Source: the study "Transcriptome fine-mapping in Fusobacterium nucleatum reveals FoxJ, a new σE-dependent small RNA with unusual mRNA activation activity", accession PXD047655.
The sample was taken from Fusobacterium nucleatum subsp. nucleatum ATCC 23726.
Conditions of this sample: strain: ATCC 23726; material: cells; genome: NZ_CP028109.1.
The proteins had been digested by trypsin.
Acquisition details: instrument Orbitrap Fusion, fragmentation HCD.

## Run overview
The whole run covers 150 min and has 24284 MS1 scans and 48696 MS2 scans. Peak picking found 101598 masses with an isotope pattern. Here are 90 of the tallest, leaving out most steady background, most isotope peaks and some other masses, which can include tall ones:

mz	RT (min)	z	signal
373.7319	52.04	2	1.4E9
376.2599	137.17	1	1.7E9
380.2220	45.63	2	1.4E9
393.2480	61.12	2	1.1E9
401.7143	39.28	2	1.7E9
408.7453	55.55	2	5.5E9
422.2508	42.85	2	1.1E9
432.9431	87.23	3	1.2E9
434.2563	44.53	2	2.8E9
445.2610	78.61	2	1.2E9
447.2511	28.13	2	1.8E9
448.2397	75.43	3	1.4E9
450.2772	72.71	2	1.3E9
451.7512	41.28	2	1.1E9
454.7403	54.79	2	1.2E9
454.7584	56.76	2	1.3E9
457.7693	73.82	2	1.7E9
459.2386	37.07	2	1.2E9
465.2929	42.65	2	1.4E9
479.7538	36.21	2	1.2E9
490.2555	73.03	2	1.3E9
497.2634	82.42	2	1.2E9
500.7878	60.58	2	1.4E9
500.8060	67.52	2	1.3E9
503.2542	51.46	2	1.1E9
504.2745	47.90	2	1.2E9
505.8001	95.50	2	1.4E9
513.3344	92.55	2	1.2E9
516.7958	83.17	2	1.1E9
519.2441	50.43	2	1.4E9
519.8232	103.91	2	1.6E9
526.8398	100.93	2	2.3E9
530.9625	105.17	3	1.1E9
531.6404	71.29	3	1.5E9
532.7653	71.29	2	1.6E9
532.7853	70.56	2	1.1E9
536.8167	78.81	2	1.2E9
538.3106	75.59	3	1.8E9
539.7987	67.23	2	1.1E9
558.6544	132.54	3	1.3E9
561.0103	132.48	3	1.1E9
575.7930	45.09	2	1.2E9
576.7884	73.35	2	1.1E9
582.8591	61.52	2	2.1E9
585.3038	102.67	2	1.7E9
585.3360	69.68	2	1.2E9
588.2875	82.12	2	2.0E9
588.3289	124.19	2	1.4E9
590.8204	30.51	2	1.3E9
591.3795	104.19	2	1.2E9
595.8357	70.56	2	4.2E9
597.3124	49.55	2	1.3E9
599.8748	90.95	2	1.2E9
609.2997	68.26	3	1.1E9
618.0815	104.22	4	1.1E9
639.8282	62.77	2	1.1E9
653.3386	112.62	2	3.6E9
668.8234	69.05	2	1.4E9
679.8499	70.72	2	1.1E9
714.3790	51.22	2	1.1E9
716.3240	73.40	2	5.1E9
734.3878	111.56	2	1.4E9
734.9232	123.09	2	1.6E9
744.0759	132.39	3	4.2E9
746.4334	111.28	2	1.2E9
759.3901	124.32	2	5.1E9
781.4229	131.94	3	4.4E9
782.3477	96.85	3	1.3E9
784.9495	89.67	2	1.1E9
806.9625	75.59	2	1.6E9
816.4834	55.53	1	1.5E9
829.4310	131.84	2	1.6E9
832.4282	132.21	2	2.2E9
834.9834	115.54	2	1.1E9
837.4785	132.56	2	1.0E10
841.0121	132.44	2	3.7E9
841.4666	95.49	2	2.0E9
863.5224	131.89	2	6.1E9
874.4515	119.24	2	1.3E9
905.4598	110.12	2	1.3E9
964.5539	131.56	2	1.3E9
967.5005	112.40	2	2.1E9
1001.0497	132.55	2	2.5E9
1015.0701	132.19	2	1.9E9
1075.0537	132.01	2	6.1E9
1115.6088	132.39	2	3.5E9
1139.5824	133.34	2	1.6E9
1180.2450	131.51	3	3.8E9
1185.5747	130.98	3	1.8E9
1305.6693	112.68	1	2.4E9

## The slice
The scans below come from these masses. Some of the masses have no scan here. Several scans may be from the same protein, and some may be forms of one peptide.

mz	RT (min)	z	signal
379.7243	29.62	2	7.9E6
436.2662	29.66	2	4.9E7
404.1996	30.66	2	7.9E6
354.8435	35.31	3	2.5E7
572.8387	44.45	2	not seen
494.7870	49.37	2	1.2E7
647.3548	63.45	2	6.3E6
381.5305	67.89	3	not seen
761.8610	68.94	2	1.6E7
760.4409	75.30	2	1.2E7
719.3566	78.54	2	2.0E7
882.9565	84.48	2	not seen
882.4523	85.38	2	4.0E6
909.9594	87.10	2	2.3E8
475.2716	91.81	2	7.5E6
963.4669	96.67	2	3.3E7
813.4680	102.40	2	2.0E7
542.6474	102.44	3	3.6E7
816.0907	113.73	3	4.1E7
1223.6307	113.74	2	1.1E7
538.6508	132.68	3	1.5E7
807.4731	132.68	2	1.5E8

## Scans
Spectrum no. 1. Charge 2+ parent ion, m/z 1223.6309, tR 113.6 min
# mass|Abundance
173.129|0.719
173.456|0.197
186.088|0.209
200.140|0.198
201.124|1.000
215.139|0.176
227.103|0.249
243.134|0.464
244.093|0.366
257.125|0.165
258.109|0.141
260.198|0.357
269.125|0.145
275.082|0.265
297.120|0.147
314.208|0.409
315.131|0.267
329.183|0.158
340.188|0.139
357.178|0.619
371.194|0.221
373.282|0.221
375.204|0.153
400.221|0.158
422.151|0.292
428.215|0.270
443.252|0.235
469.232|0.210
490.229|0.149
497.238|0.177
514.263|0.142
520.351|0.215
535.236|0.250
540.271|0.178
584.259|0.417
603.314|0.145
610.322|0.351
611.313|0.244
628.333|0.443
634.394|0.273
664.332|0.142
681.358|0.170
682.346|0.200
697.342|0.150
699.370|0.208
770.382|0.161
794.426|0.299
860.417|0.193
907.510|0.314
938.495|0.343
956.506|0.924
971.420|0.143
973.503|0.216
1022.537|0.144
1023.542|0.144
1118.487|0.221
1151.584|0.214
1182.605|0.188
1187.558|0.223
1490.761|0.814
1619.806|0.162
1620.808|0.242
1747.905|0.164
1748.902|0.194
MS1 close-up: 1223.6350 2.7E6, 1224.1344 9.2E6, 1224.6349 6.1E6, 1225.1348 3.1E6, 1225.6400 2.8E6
Peaks accounted for: 260.20 (y(2)), 373.28 (y(3)), 520.35 (y(4)), 634.39 (y(5)), 794.43 (y(6)), 907.51 (y(7)), 1022.54 (y(8)), 1151.58 (y(9)), 1490.76 (y(12)), 1619.81 (y(13)), 1747.91 (y(14)), 201.12 (b(2)), 314.21 (b(3)), 443.25 (b(4)), 628.33 (b(6)), 699.37 (b(7)), 956.51 (b(9)), 1182.61 (b(11)), 770.38 (b(14)²⁺), 540.27 (b(5)-NH3), 610.32 (b(6)-H2O), 681.36 (b(7)-H2O), 682.35 (b(7)-NH3), 938.50 (b(9)-H2O), 173.13 (a(2)), 186.09 (internal NA), 200.14 (internal AK), 215.14 (internal LE-CO), 227.10 (internal EP), 243.13 (internal LE), 244.09 (internal EN), 257.13 (internal NAA), 275.08 (internal C(cam)N), 297.12 (internal ENA-H2O), 315.13 (internal ENA), 329.18 (internal AKE), 340.19 (internal PEI), 357.18 (internal LEN), 375.20 (internal NFL), 400.22 (internal AAKE), 422.15 (internal C(cam)NF), 428.22 (internal LENA), 469.23 (internal EPEI), 535.24 (internal LC(cam)NF), 584.26 (internal PEIED), 697.34 (internal PEIEDL), 1023.54 (y(8) 13C), 1620.81 (y(13) 13C), 1748.90 (y(14) 13C)
Peptide candidates:
* TVLENAAKEPEIEDLC(cam)NFLIK | 0.99
Source protein: UDP-N-acetylglucosamine 1-carboxyvinyltransferase (murA, Q8RIQ1)

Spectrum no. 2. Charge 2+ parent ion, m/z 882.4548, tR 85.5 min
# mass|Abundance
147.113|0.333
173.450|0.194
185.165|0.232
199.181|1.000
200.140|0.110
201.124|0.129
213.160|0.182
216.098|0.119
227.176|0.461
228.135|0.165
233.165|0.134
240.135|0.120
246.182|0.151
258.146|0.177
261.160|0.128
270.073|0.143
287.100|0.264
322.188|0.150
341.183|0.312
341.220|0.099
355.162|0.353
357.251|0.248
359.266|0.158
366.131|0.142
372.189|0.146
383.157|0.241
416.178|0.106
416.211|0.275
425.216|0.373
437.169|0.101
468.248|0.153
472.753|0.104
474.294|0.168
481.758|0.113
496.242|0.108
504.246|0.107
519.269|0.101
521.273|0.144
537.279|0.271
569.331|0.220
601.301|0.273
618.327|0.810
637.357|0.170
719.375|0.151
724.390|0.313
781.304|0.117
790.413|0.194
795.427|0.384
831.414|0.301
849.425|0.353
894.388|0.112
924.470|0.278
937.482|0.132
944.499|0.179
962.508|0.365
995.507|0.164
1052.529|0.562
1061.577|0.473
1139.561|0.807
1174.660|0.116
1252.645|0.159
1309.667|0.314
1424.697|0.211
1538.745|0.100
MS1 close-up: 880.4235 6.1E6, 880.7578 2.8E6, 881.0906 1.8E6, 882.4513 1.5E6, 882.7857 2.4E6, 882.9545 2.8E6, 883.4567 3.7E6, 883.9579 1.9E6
Peaks accounted for: 147.11 (y(1)), 246.18 (y(2)), 359.27 (y(3)), 474.29 (y(4)), 637.36 (y(5)), 724.39 (y(6)), 795.43 (y(7)), 924.47 (y(8)), 995.51 (y(9)), 1052.53 (y(10)), 1139.56 (y(11)), 1252.65 (y(12)), 1309.67 (y(13)), 227.18 (b(2)), 341.22 (b(3)), 199.18 (a(2)), 216.10 (internal SGA), 240.14 (internal GLS-H2O), 258.15 (internal GLS), 366.13 (internal SYD), 372.19 (internal NGLS), 437.17 (internal ASYD)
Peptide candidates:
* IINNGLSGAEASYDLVK | 0.90
Source protein: UDP-N-acetylglucosamine 1-carboxyvinyltransferase (murA, Q8RIQ1)

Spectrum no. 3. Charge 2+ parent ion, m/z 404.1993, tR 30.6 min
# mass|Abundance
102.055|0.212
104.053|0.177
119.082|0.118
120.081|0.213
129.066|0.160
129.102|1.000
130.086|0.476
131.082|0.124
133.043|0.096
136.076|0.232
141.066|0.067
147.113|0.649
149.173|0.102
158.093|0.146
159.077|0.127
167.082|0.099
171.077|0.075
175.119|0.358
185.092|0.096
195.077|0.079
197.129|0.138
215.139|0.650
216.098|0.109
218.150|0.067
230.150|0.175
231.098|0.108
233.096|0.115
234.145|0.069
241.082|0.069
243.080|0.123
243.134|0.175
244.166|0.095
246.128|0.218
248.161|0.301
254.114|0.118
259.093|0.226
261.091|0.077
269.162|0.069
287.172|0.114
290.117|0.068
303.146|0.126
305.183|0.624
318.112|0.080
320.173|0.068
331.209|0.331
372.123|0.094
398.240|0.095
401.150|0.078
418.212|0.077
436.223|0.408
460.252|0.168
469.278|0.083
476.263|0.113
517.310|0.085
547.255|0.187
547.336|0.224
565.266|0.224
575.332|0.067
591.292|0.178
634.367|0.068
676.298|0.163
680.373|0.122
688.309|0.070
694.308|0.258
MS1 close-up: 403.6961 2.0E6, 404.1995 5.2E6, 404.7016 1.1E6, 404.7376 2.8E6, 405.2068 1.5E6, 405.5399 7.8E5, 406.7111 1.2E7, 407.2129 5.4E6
Peaks accounted for: 147.11 (y(1)), 248.16 (y(2)), 305.18 (y(3)), 436.22 (y(4)), 565.27 (y(5)), 694.31 (y(6)), 243.13 (b(2)), 129.10 (y(1)-H2O), 130.09 (y(1)-NH3), 230.15 (y(2)-H2O), 287.17 (y(3)-H2O), 418.21 (y(4)-H2O), 547.26 (y(5)-H2O), 676.30 (y(6)-H2O), 215.14 (a(2)), 290.12 (internal MGT), 318.11 (internal EMG), 102.06 (E immonium), 104.05 (M immonium)
Peptide candidates:
* LEEMGTK | 0.99
Source protein: UDP-N-acetylglucosamine 1-carboxyvinyltransferase (murA, Q8RIQ1)

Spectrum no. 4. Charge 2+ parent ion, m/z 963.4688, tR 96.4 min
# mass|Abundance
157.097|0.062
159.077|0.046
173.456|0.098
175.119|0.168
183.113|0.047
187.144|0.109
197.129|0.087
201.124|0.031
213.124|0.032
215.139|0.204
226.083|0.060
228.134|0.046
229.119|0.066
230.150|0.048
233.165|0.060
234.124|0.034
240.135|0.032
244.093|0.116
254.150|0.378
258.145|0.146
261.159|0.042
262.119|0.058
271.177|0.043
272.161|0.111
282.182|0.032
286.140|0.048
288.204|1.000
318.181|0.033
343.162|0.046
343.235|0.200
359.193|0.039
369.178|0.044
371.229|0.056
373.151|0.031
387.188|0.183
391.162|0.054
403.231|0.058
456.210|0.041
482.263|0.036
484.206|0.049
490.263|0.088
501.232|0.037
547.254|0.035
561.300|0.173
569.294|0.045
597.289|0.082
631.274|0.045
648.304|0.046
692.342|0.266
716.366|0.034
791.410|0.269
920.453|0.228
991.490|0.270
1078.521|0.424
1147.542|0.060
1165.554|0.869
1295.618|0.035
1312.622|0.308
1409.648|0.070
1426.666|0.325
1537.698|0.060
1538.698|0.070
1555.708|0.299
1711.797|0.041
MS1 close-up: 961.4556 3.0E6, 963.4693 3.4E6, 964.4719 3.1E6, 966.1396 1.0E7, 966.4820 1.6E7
Peaks accounted for: 175.12 (y(1)), 288.20 (y(2)), 403.23 (y(3)), 490.26 (y(4)), 561.30 (y(5)), 692.34 (y(6)), 791.41 (y(7)), 920.45 (y(8)), 991.49 (y(9)), 1078.52 (y(10)), 1165.55 (y(11)), 1312.62 (y(12)), 1426.67 (y(13)), 1555.71 (y(14)), 1711.80 (y(16)), 215.14 (b(2)), 272.16 (b(3)), 371.23 (b(4)), 271.18 (y(2)-NH3), 1147.54 (y(11)-H2O), 648.30 (y(12)-NH3²⁺), 1409.65 (y(13)-NH3), 1537.70 (y(14)-H2O), 197.13 (b(2)-H2O), 254.15 (b(3)-H2O), 482.26 (b(5)-H2O), 597.29 (b(6)-NH3), 187.14 (a(2)), 343.24 (a(4)), 157.10 (internal GV), 159.08 (internal TG), 201.12 (internal VE-CO), 226.08 (internal EN-H2O), 229.12 (internal VE), 234.12 (internal NF-CO), 240.14 (internal TGV-H2O), 244.09 (internal EN), 258.15 (internal TGV), 262.12 (internal NF), 286.14 (internal GVE), 343.16 (internal VEN), 373.15 (internal ENF-H2O), 387.19 (internal TGVE), 391.16 (internal ENF), 1538.70 (y(14)-H2O 13C)
Peptide candidates:
* ITGVENFSSAEVMASDLR | 0.99
Source protein: UDP-N-acetylglucosamine 1-carboxyvinyltransferase (murA, Q8RIQ1)

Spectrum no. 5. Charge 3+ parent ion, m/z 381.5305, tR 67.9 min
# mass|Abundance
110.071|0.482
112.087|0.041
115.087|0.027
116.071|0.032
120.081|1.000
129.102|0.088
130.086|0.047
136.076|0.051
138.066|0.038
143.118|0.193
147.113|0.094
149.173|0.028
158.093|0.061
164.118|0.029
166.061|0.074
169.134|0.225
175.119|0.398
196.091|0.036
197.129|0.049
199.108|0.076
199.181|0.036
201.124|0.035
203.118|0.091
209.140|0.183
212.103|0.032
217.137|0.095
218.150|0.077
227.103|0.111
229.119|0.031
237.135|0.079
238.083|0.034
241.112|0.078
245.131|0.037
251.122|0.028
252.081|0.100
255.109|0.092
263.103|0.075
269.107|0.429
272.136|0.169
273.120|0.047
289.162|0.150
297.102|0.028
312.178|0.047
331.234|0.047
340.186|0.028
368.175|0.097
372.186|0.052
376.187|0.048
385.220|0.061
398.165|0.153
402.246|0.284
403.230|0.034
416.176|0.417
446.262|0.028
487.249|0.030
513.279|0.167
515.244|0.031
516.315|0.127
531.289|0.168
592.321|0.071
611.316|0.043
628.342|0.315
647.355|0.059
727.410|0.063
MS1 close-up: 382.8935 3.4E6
Peaks accounted for: 175.12 (y(1)), 289.16 (y(2)), 402.25 (y(3)), 531.29 (y(4)), 628.34 (y(5)), 727.41 (y(6)), 416.18 (b(3)), 515.24 (b(4)), 158.09 (y(1)-NH3), 272.14 (y(2)-NH3), 385.22 (y(3)-NH3), 513.28 (y(4)-H2O), 611.32 (y(5)-NH3), 398.17 (b(3)-H2O), 251.12 (a(2)), 487.25 (a(4)), 169.13 (internal VP-CO), 197.13 (internal VP), 199.11 (internal PE-CO), 209.14 (internal HV-CO), 227.10 (internal PE), 237.14 (internal HV), 241.11 (internal MH-CO), 269.11 (internal MH), 340.19 (internal PEL), 368.18 (internal MHV), 110.07 (H immonium), 112.09 (R-NH3 immonium), 120.08 (F immonium)
Peptide candidates:
* FMHVPELNR | 0.99
Source protein: UDP-N-acetylglucosamine 1-carboxyvinyltransferase (murA, Q8RIQ1)

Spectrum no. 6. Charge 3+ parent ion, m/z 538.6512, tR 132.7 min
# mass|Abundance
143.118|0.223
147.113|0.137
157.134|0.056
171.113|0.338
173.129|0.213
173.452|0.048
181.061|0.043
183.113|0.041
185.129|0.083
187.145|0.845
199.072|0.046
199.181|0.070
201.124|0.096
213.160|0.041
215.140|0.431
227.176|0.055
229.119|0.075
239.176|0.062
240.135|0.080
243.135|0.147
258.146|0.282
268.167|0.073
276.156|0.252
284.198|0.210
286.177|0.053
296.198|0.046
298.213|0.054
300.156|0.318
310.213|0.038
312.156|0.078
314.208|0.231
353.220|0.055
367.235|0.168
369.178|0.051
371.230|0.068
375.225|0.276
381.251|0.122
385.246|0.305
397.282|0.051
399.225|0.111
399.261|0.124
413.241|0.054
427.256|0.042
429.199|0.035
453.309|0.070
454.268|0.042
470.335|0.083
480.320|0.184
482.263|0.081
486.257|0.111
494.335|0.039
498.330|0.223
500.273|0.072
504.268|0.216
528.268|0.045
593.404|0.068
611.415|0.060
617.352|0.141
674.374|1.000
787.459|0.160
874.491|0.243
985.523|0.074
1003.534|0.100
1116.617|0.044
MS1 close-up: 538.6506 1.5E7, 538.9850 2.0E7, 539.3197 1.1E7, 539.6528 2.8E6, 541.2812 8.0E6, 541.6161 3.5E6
Peaks accounted for: 147.11 (y(1)), 276.16 (y(2)), 375.23 (y(3)), 504.27 (y(4)), 617.35 (y(5)), 674.37 (y(6)), 787.46 (y(7)), 874.49 (y(8)), 1003.53 (y(9)), 1116.62 (y(10)), 215.14 (b(2)), 314.21 (b(3)), 385.25 (b(4)), 498.33 (b(5)), 611.42 (b(6)), 258.15 (y(2)-H2O), 486.26 (y(4)-H2O), 985.52 (y(9)-H2O), 296.20 (b(3)-H2O), 367.24 (b(4)-H2O), 480.32 (b(5)-H2O), 593.40 (b(6)-H2O), 187.15 (a(2)), 470.34 (a(5)), 143.12 (internal VA-CO), 157.13 (internal AL-CO), 171.11 (internal VA), 173.13 (internal SL-CO), 183.11 (internal SL-H2O), 185.13 (internal AL), 199.18 (internal LL-CO), 201.12 (internal SL), 213.16 (internal LV), 227.18 (internal LL), 229.12 (internal EV), 243.14 (internal LE), 284.20 (internal LVA), 298.21 (internal ALL), 300.16 (internal GLE), 371.23 (internal SLGL), 397.28 (internal LVAL), 399.23 (internal GLEV), 413.24 (internal LGLE), 427.26 (internal ALLE)
Peptide candidates:
* TLVALLESLGLEVEK | 0.99
Source protein: UDP-N-acetylglucosamine 1-carboxyvinyltransferase (murA, Q8RIQ1)

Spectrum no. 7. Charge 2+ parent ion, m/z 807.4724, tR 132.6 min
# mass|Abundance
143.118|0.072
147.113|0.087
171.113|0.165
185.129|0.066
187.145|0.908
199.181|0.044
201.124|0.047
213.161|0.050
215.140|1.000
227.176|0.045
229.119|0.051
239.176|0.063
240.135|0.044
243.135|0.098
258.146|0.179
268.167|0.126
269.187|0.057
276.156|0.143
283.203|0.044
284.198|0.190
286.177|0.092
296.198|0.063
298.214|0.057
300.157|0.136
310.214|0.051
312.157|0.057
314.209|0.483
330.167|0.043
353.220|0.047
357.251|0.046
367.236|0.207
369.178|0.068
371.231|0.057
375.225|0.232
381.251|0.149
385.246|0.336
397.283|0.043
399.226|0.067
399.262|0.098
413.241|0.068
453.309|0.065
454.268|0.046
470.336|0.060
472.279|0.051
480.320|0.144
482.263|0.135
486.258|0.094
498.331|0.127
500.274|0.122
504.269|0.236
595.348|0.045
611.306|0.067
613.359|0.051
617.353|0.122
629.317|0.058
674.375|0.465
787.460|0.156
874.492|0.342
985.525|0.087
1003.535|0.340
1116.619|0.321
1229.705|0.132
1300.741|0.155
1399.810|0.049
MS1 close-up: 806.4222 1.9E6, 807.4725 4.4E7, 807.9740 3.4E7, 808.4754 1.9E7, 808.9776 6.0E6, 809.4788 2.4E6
The same neutral mass as scan 6, in a different charge state and at about the same time. The peaks in common include scan 6's y(3), y(4), y(5), y(6), y(7), y(8), y(9) and y(10).
Peaks accounted for: 147.11 (y(1)), 276.16 (y(2)), 375.23 (y(3)), 504.27 (y(4)), 617.35 (y(5)), 674.38 (y(6)), 787.46 (y(7)), 874.49 (y(8)), 1003.54 (y(9)), 1116.62 (y(10)), 1229.71 (y(11)), 1300.74 (y(12)), 1399.81 (y(13)), 215.14 (b(2)), 314.21 (b(3)), 385.25 (b(4)), 498.33 (b(5)), 258.15 (y(2)-H2O), 486.26 (y(4)-H2O), 985.53 (y(9)-H2O), 296.20 (b(3)-H2O), 367.24 (b(4)-H2O), 480.32 (b(5)-H2O), 187.15 (a(2)), 357.25 (a(4)), 470.34 (a(5)), 143.12 (internal VA-CO), 171.11 (internal VA), 185.13 (internal AL), 199.18 (internal LL-CO), 201.12 (internal SL), 213.16 (internal LV), 227.18 (internal LL), 229.12 (internal EV), 243.14 (internal LE), 284.20 (internal LVA), 298.21 (internal ALL), 300.16 (internal GLE), 312.16 (internal LES-H2O), 330.17 (internal LES), 371.23 (internal SLGL), 397.28 (internal LVAL), 399.23 (internal GLEV), 413.24 (internal LGLE)
Peptide candidates:
* TLVALLESLGLEVEK | 0.99
Source protein: UDP-N-acetylglucosamine 1-carboxyvinyltransferase (murA, Q8RIQ1)

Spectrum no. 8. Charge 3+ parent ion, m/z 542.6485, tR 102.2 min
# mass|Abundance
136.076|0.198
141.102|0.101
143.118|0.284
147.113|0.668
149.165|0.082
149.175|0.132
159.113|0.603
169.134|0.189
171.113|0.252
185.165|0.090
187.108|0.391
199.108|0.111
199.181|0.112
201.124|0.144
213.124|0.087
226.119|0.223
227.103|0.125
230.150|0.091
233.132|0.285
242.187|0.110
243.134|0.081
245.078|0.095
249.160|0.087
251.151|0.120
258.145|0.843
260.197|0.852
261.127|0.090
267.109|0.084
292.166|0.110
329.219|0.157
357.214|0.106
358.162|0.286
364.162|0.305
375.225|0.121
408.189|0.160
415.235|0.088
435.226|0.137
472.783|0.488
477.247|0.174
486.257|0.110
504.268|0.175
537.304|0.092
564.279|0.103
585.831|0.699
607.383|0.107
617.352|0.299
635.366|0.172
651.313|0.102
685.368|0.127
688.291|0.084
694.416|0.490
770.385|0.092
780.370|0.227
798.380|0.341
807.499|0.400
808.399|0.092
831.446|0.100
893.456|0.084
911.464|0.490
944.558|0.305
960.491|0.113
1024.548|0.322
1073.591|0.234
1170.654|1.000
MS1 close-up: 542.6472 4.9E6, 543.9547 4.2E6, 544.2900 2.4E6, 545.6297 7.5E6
Peaks accounted for: 147.11 (y(1)), 260.20 (y(2)), 607.38 (y(5)), 694.42 (y(6)), 807.50 (y(7)), 944.56 (y(8)), 472.78 (y(8)²⁺), 537.30 (y(9)²⁺), 1170.65 (y(10)), 585.83 (y(10)²⁺), 635.37 (y(11)²⁺), 187.11 (b(2)), 357.21 (b(4)), 242.19 (y(2)-H2O), 226.12 (b(3)-H2O), 159.11 (a(2)), 329.22 (a(4)), 143.12 (internal GI-CO), 171.11 (internal GI), 199.11 (internal PE-CO), 201.12 (internal LS), 227.10 (internal PE), 251.15 (internal HL), 258.15 (internal SGI), 267.11 (internal EH), 364.16 (internal PEH), 435.23 (internal LSSF), 477.25 (internal PEHL), 564.28 (internal PEHLS), 651.31 (internal PEHLSS)
Peptide candidates:
* VSGIVPEHLSSFLLK | 0.99
Source protein: UDP-N-acetylglucosamine 1-carboxyvinyltransferase (murA, Q8RIQ1)

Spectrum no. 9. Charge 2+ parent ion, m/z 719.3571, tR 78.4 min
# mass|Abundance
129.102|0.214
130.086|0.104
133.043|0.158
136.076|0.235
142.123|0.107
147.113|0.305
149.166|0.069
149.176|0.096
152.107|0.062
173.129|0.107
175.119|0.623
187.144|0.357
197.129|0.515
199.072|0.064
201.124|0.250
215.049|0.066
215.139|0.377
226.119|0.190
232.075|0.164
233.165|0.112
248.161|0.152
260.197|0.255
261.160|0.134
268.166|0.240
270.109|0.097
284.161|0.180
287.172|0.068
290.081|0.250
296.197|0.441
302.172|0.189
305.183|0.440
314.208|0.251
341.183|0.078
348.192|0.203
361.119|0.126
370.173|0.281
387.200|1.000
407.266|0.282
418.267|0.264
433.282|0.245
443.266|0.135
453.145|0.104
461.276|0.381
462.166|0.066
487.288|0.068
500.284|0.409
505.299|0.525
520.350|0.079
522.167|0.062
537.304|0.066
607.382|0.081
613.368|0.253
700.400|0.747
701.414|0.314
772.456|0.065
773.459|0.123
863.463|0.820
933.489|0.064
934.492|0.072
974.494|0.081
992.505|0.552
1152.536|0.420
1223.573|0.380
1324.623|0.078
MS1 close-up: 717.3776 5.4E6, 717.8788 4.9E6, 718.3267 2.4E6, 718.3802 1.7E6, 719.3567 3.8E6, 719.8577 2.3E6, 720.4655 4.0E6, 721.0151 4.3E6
Peaks accounted for: 175.12 (y(1)), 387.20 (y(3)), 500.28 (y(4)), 613.37 (y(5)), 700.40 (y(6)), 863.46 (y(7)), 992.51 (y(8)), 1152.54 (y(9)), 1223.57 (y(10)), 1324.62 (y(11)), 215.14 (b(2)), 370.17 (y(3)-NH3), 974.49 (y(8)-H2O), 197.13 (b(2)-H2O), 268.17 (b(3)-H2O), 187.14 (a(2)), 173.13 (internal SI-CO), 201.12 (internal SI), 232.08 (internal AC(cam)), 290.08 (internal C(cam)E), 296.20 (internal SII-H2O), 314.21 (internal SII), 361.12 (internal AC(cam)E), 453.15 (internal C(cam)EY), 462.17 (internal TAC(cam)E), 133.04 (C(cam) immonium), 136.08 (Y immonium)
Peptide candidates:
* LTAC(cam)EYSIIPDR | 0.99
Source protein: a variant or close relative of UDP-N-acetylglucosamine 1-carboxyvinyltransferase (murA, Q8RIQ1)

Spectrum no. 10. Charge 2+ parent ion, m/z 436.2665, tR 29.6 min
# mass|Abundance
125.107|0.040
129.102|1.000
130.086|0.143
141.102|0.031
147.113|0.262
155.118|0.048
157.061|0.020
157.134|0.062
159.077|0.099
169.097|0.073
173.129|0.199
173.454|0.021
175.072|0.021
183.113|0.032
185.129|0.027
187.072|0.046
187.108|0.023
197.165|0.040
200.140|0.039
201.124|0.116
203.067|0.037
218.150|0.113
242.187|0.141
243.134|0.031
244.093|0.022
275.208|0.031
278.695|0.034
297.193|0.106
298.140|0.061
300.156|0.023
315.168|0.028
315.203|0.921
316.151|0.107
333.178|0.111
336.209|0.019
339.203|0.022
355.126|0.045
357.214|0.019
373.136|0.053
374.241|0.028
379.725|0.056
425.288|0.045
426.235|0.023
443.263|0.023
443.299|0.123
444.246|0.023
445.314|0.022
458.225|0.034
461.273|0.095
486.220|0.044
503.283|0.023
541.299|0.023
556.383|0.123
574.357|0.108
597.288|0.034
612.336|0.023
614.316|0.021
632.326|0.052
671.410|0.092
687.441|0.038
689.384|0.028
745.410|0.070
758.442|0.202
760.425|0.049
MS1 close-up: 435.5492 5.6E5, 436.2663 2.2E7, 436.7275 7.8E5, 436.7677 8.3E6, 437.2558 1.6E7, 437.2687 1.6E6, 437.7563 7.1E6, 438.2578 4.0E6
Peaks accounted for: 147.11 (y(1)), 218.15 (y(2)), 315.20 (y(3)), 443.30 (y(4)), 556.38 (y(5)), 278.70 (y(5)²⁺), 671.41 (y(6)), 336.21 (y(6)²⁺), 758.44 (y(7)), 379.73 (y(7)²⁺), 201.12 (b(2)), 316.15 (b(3)), 129.10 (y(1)-H2O), 130.09 (y(1)-NH3), 200.14 (y(2)-H2O), 297.19 (y(3)-H2O), 425.29 (y(4)-H2O), 183.11 (b(2)-H2O), 298.14 (b(3)-H2O), 173.13 (a(2)), 141.10 (internal PA-CO), 169.10 (internal PA), 175.07 (internal SD-CO), 203.07 (internal SD), 242.19 (internal LK), 357.21 (internal DLK), 444.25 (internal SDLK)
Peptide candidates:
* LSDLKPAK | 0.99
Source protein: UDP-N-acetylglucosamine 1-carboxyvinyltransferase (murA, Q8RIQ1)

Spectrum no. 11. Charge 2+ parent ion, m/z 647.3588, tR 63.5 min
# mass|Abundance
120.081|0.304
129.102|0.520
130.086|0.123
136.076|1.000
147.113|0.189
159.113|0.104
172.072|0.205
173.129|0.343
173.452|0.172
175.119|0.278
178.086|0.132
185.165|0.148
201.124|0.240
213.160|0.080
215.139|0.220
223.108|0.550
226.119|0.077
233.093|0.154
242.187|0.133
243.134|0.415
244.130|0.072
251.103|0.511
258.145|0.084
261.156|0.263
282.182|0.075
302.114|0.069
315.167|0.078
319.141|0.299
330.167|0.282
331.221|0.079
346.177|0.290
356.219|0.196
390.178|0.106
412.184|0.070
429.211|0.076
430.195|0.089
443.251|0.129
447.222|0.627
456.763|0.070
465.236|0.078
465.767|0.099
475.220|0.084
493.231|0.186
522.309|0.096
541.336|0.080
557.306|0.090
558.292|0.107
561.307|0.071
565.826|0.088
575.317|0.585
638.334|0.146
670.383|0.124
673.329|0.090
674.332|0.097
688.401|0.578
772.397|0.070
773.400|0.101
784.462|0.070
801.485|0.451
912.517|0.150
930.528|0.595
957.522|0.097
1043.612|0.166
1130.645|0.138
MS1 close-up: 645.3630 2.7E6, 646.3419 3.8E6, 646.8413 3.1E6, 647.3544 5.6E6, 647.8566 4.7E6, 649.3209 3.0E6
Peaks accounted for: 147.11 (y(1)), 261.16 (y(2)), 447.22 (y(4)), 575.32 (y(5)), 688.40 (y(6)), 801.49 (y(7)), 930.53 (y(8)), 465.77 (y(8)²⁺), 1043.61 (y(9)), 522.31 (y(9)²⁺), 1130.65 (y(10)), 565.83 (y(10)²⁺), 251.10 (b(2)), 493.23 (b(4)), 129.10 (y(1)-H2O), 130.09 (y(1)-NH3), 244.13 (y(2)-NH3), 429.21 (y(4)-H2O), 430.20 (y(4)-NH3), 557.31 (y(5)-H2O), 558.29 (y(5)-NH3), 670.38 (y(6)-H2O), 784.46 (y(7)-NH3), 912.52 (y(8)-H2O), 456.76 (y(8)-H2O²⁺), 233.09 (b(2)-H2O), 346.18 (b(3)-H2O), 475.22 (b(4)-H2O), 223.11 (a(2)), 465.24 (a(4)), 173.13 (internal SI-CO), 201.12 (internal SI), 215.14 (internal IE-CO), 242.19 (internal IK), 243.13 (internal IE), 315.17 (internal KGE), 330.17 (internal SIE), 356.22 (internal IEI), 443.25 (internal SIEI), 136.08 (Y immonium)
Peptide candidates:
* YSIEIIKGENK | 0.99
Source protein: Uncharacterized protein (HMPREF0397_1599, D5REG4)

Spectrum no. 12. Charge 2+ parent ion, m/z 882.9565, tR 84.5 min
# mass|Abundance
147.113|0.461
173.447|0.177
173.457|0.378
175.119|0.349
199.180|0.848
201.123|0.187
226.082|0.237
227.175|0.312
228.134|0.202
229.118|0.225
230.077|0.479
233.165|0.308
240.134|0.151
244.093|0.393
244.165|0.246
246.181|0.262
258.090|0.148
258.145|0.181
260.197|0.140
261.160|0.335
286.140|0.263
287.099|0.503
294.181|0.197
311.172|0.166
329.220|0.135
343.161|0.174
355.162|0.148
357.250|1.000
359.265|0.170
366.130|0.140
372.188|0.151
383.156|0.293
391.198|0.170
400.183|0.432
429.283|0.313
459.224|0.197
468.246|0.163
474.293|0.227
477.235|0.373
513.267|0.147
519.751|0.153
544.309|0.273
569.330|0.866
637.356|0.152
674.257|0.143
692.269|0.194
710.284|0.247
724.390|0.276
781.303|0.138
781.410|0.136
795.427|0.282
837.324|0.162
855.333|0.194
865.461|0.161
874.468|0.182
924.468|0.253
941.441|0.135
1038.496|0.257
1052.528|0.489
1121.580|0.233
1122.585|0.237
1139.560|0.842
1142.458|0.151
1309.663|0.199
Compared with scan 2, this peptide measures about 1.00 Da heavier. Recurring here: scan 2's y(4), y(5), y(6), y(7), y(8), y(10), y(11) and y(13).
Peaks accounted for: 147.11 (y(1)), 246.18 (y(2)), 359.27 (y(3)), 474.29 (y(4)), 637.36 (y(5)), 724.39 (y(6)), 795.43 (y(7)), 924.47 (y(8)), 1052.53 (y(10)), 1139.56 (y(11)), 1309.66 (y(13)), 227.18 (b(2)), 513.27 (b(5)), 199.18 (a(2)), 240.13 (internal GLS-H2O), 258.15 (internal GLS), 286.14 (internal N(deam)GL), 287.10 (internal NN(deam)G), 343.16 (internal INN(deam)), 366.13 (internal SYD), 400.18 (internal INN(deam)G)
Peptide candidates:
* IINN(deam)GLSGAEASYDLVK | 0.80
* IIN(deam)NGLSGAEASYDLVK | 0.15
Source protein: UDP-N-acetylglucosamine 1-carboxyvinyltransferase (murA, Q8RIQ1)

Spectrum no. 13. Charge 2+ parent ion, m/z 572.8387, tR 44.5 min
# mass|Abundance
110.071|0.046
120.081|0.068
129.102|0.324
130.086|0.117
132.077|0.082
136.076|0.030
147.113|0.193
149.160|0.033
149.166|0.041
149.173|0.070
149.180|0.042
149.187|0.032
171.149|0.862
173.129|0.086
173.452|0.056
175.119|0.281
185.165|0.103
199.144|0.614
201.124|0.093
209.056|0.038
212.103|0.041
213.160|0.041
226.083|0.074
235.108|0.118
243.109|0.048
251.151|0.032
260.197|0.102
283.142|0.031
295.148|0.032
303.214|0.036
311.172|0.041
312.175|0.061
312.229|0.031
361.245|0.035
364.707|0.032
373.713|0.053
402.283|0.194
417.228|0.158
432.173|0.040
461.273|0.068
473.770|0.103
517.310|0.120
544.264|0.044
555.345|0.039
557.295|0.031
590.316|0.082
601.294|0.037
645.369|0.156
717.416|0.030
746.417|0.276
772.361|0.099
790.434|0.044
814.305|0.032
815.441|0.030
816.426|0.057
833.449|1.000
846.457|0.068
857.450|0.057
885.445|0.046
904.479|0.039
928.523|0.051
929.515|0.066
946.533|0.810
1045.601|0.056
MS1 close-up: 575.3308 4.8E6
Peaks accounted for: 175.12 (y(1)), 303.21 (y(2)), 402.28 (y(3)), 517.31 (y(4)), 645.37 (y(5)), 746.42 (y(6)), 373.71 (y(6)²⁺), 833.45 (y(7)), 417.23 (y(7)²⁺), 946.53 (y(8)), 473.77 (y(8)²⁺), 1045.60 (y(9)), 199.14 (b(2)), 312.23 (b(3)), 364.71 (y(6)-H2O²⁺), 815.44 (y(7)-H2O), 816.43 (y(7)-NH3), 928.52 (y(8)-H2O), 929.52 (y(8)-NH3), 171.15 (a(2)), 173.13 (internal IS-CO), 185.17 (internal VI-CO), 201.12 (internal IS), 213.16 (internal VI), 432.17 (internal STQD)
Peptide candidates:
* VVISTQDVKR | 0.99
Source protein: Uncharacterized protein (HMPREF0397_1599, D5REG4)

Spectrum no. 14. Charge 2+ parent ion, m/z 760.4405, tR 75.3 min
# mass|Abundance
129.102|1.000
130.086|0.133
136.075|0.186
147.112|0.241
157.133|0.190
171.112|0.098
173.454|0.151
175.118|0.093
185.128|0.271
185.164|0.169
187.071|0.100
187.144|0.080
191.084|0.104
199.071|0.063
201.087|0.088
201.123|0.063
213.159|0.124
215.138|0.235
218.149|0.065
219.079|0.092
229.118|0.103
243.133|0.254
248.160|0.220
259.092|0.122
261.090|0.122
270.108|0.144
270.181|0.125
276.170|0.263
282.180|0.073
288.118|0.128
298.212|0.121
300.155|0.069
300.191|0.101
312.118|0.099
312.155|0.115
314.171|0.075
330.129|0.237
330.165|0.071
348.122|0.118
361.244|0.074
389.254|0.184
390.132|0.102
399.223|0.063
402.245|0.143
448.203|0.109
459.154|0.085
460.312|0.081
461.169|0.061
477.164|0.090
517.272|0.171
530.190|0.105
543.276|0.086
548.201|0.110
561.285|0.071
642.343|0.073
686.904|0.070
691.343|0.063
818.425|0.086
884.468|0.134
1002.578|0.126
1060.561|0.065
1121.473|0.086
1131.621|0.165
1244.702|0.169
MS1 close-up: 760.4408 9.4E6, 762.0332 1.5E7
Peaks accounted for: 147.11 (y(1)), 248.16 (y(2)), 361.24 (y(3)), 460.31 (y(4)), 1002.58 (y(9)), 1131.62 (y(10)), 1244.70 (y(11)), 686.90 (y(12)²⁺), 276.17 (b(2)), 389.25 (b(3)), 1060.56 (b(9)), 129.10 (y(1)-H2O), 130.09 (y(1)-NH3), 300.16 (internal IEG)
Peptide candidates:
* FKIEGDKLEVLTK | 0.99
Source protein: UDP-N-acetylglucosamine 1-carboxyvinyltransferase (murA, Q8RIQ1)

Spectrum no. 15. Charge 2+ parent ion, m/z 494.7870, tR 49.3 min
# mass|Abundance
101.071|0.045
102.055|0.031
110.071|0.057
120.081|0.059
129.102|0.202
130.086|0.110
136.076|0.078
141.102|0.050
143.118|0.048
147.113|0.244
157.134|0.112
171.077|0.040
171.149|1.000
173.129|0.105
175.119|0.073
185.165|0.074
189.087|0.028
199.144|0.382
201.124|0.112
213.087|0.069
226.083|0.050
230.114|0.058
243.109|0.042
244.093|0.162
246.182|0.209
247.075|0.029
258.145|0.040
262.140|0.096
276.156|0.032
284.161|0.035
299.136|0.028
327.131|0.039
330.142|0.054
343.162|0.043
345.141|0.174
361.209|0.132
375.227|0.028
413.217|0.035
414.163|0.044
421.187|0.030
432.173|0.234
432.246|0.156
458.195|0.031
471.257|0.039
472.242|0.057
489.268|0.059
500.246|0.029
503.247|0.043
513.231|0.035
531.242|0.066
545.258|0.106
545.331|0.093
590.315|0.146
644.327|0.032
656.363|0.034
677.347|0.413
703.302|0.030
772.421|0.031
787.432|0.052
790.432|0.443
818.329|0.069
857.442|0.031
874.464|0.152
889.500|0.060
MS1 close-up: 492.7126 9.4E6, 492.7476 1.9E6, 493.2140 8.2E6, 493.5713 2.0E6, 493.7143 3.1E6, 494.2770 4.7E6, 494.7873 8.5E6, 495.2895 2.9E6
Against scan 13, the neutral mass is about 156.10 Da lighter. The peaks in common include scan 13's b(2). Moved by the same mass: scan 13's y(2) to 147.11 (y(1) here), y(3) to 246.18 (y(2) here), y(4) to 361.21 (y(3) here), y(5) to 489.27 (y(4) here), y(6) to 590.32 (y(5) here).
Peaks accounted for: 147.11 (y(1)), 246.18 (y(2)), 361.21 (y(3)), 489.27 (y(4)), 590.32 (y(5)), 677.35 (y(6)), 790.43 (y(7)), 889.50 (y(8)), 199.14 (b(2)), 129.10 (y(1)-H2O), 130.09 (y(1)-NH3), 471.26 (y(4)-H2O), 472.24 (y(4)-NH3), 772.42 (y(7)-H2O), 171.15 (a(2)), 171.08 (internal ST-H2O), 173.13 (internal IS-CO), 189.09 (internal ST), 201.12 (internal IS), 230.11 (internal TQ), 244.09 (internal QD), 327.13 (internal TQD-H2O), 343.16 (internal QDV), 345.14 (internal TQD), 432.17 (internal STQD), 101.07 (Q immonium)
Peptide candidates:
* VVISTQDVK | 0.99
Source protein: Uncharacterized protein (HMPREF0397_1599, D5REG4)

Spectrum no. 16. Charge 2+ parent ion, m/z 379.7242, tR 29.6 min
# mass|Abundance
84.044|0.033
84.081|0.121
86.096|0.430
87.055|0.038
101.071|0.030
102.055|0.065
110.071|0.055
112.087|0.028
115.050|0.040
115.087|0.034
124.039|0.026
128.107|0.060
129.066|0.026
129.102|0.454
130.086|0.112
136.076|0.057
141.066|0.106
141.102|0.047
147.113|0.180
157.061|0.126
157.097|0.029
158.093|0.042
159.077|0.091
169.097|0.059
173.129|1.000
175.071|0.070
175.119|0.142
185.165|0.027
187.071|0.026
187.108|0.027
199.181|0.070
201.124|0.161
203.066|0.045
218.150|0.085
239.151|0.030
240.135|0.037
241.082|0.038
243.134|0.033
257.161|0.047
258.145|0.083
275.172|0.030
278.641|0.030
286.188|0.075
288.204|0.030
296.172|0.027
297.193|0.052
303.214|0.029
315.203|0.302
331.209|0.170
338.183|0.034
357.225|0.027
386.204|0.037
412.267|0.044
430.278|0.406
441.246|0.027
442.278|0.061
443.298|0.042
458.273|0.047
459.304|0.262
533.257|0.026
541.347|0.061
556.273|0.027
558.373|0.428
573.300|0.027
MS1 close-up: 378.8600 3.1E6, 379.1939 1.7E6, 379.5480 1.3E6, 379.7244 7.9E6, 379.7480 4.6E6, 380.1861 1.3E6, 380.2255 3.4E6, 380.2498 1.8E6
Against scan 10, the neutral mass is about 113.08 Da lighter. Recurring here: that scan's y(1), y(2), y(3) and y(4). Shifted by that mass: scan 10's b(3) to 203.07 (b(2) here).
Peaks accounted for: 147.11 (y(1)), 218.15 (y(2)), 315.20 (y(3)), 443.30 (y(4)), 203.07 (b(2)), 129.10 (y(1)-H2O), 130.09 (y(1)-NH3), 201.12 (y(2)-NH3), 297.19 (y(3)-H2O), 175.07 (a(2)), 84.08 (K-NH3 immonium), 86.10 (L/I immonium)
Peptide candidates:
* SDLKPAK | 0.95
Source protein: UDP-N-acetylglucosamine 1-carboxyvinyltransferase (murA, Q8RIQ1)

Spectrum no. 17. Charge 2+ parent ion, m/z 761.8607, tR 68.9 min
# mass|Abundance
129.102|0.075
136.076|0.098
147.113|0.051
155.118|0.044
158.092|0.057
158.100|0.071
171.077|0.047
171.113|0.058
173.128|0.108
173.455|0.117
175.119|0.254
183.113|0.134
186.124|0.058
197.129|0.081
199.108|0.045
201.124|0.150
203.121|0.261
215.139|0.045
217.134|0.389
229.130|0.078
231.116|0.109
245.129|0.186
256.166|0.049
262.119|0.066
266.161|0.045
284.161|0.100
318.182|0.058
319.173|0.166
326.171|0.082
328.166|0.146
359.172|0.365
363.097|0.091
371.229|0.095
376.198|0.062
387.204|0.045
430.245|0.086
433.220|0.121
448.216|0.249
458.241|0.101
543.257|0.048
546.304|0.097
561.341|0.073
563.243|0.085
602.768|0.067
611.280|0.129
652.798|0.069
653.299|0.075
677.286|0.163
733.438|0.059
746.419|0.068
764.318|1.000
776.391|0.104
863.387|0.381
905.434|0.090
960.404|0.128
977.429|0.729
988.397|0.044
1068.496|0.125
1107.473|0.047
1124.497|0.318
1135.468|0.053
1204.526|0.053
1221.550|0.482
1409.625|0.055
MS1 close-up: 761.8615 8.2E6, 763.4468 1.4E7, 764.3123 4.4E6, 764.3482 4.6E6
Peaks accounted for: 175.12 (y(1)), 319.17 (y(3)), 448.22 (y(4)), 563.24 (y(5)), 677.29 (y(6)), 764.32 (y(7)), 863.39 (y(8)), 977.43 (y(9)), 1124.50 (y(10)), 1221.55 (y(11)), 611.28 (y(11)²⁺), 1409.63 (y(13)), 201.12 (b(2)), 158.09 (y(1)-NH3), 960.40 (y(9)-NH3), 1107.47 (y(10)-NH3), 602.77 (y(11)-NH3²⁺), 652.80 (y(12)-H2O²⁺), 183.11 (b(2)-H2O), 284.16 (b(3)-H2O), 173.13 (a(2)), 171.11 (internal TP-CO), 199.11 (internal TP), 217.13 (internal PF-CO), 245.13 (internal PF), 262.12 (internal FN), 359.17 (internal PFN), 458.24 (internal PFNV), 653.30 (y(12)-H2O²⁺ 13C)
Peptide candidates:
* ISTPFNVSNDESGR | 0.99
Source protein: Uncharacterized protein (HMPREF0397_1599, D5REG4)

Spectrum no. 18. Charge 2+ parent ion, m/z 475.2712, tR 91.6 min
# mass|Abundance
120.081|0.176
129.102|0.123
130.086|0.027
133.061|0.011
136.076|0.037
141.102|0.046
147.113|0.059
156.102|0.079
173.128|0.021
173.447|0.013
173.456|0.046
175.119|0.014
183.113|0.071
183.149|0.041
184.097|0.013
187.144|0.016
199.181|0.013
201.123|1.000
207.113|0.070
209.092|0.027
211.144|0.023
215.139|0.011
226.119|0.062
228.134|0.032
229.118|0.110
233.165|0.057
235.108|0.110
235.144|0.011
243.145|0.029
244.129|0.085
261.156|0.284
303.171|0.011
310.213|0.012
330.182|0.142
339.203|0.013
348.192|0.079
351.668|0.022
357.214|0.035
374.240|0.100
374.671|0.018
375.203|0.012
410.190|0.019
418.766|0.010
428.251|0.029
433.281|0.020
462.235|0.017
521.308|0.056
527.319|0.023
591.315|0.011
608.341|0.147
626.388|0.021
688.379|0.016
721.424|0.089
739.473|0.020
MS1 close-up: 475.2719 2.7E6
Peaks accounted for: 147.11 (y(1)), 261.16 (y(2)), 374.24 (y(3)), 521.31 (y(4)), 608.34 (y(5)), 721.42 (y(6)), 229.12 (b(2)), 129.10 (y(1)-H2O), 130.09 (y(1)-NH3), 243.15 (y(2)-H2O), 244.13 (y(2)-NH3), 357.21 (y(3)-NH3), 591.32 (y(5)-NH3), 201.12 (a(2)), 207.11 (internal SF-CO), 228.13 (internal IN), 235.11 (internal SF), 330.18 (internal ISF-H2O), 348.19 (internal ISF), 375.20 (internal FIN), 462.24 (internal SFIN), 120.08 (F immonium)
Peptide candidates:
* DIISFINK | 0.99
Source protein: Uncharacterized protein (HMPREF0397_1599, D5REG4)

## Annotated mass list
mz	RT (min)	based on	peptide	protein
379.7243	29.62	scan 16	SDLKPAK	murA
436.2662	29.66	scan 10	LSDLKPAK	murA
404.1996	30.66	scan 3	LEEMGTK	murA
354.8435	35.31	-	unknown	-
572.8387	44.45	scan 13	VVISTQDVKR	Uncharacterized protein (D5REG4)
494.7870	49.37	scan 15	VVISTQDVK	Uncharacterized protein (D5REG4)
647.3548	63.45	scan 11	YSIEIIKGENK	Uncharacterized protein (D5REG4)
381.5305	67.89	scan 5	FMHVPELNR	murA
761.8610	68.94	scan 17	ISTPFNVSNDESGR	Uncharacterized protein (D5REG4)
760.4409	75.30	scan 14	FKIEGDKLEVLTK	murA
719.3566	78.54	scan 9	LTAC(cam)EYSIIPDR	a variant or close relative of murA
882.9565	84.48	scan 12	IINN(deam)GLSGAEASYDLVK (site uncertain)	murA
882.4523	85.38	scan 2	IINNGLSGAEASYDLVK	murA
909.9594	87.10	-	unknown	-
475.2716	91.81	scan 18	DIISFINK	Uncharacterized protein (D5REG4)
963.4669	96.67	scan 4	ITGVENFSSAEVMASDLR	murA
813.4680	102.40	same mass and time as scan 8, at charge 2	VSGIVPEHLSSFLLK	murA
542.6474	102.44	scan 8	VSGIVPEHLSSFLLK	murA
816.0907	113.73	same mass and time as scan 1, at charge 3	TVLENAAKEPEIEDLC(cam)NFLIK	murA
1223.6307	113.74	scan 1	TVLENAAKEPEIEDLC(cam)NFLIK	murA
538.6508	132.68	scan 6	TLVALLESLGLEVEK	murA
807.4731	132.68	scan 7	TLVALLESLGLEVEK	murA

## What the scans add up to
- Scans 1, 2, 3, 4, 5, 6, 7, 8, 9, 10, 12, 14 and 16: 11 peptides of UDP-N-acetylglucosamine 1-carboxyvinyltransferase (murA, Q8RIQ1) or of its close relatives.
- Scans 11, 13, 15, 17 and 18: 5 peptides of Uncharacterized protein (HMPREF0397_1599, D5REG4). These scans cover residues 117-130, 146-155 and 223-241 of its 265 residues.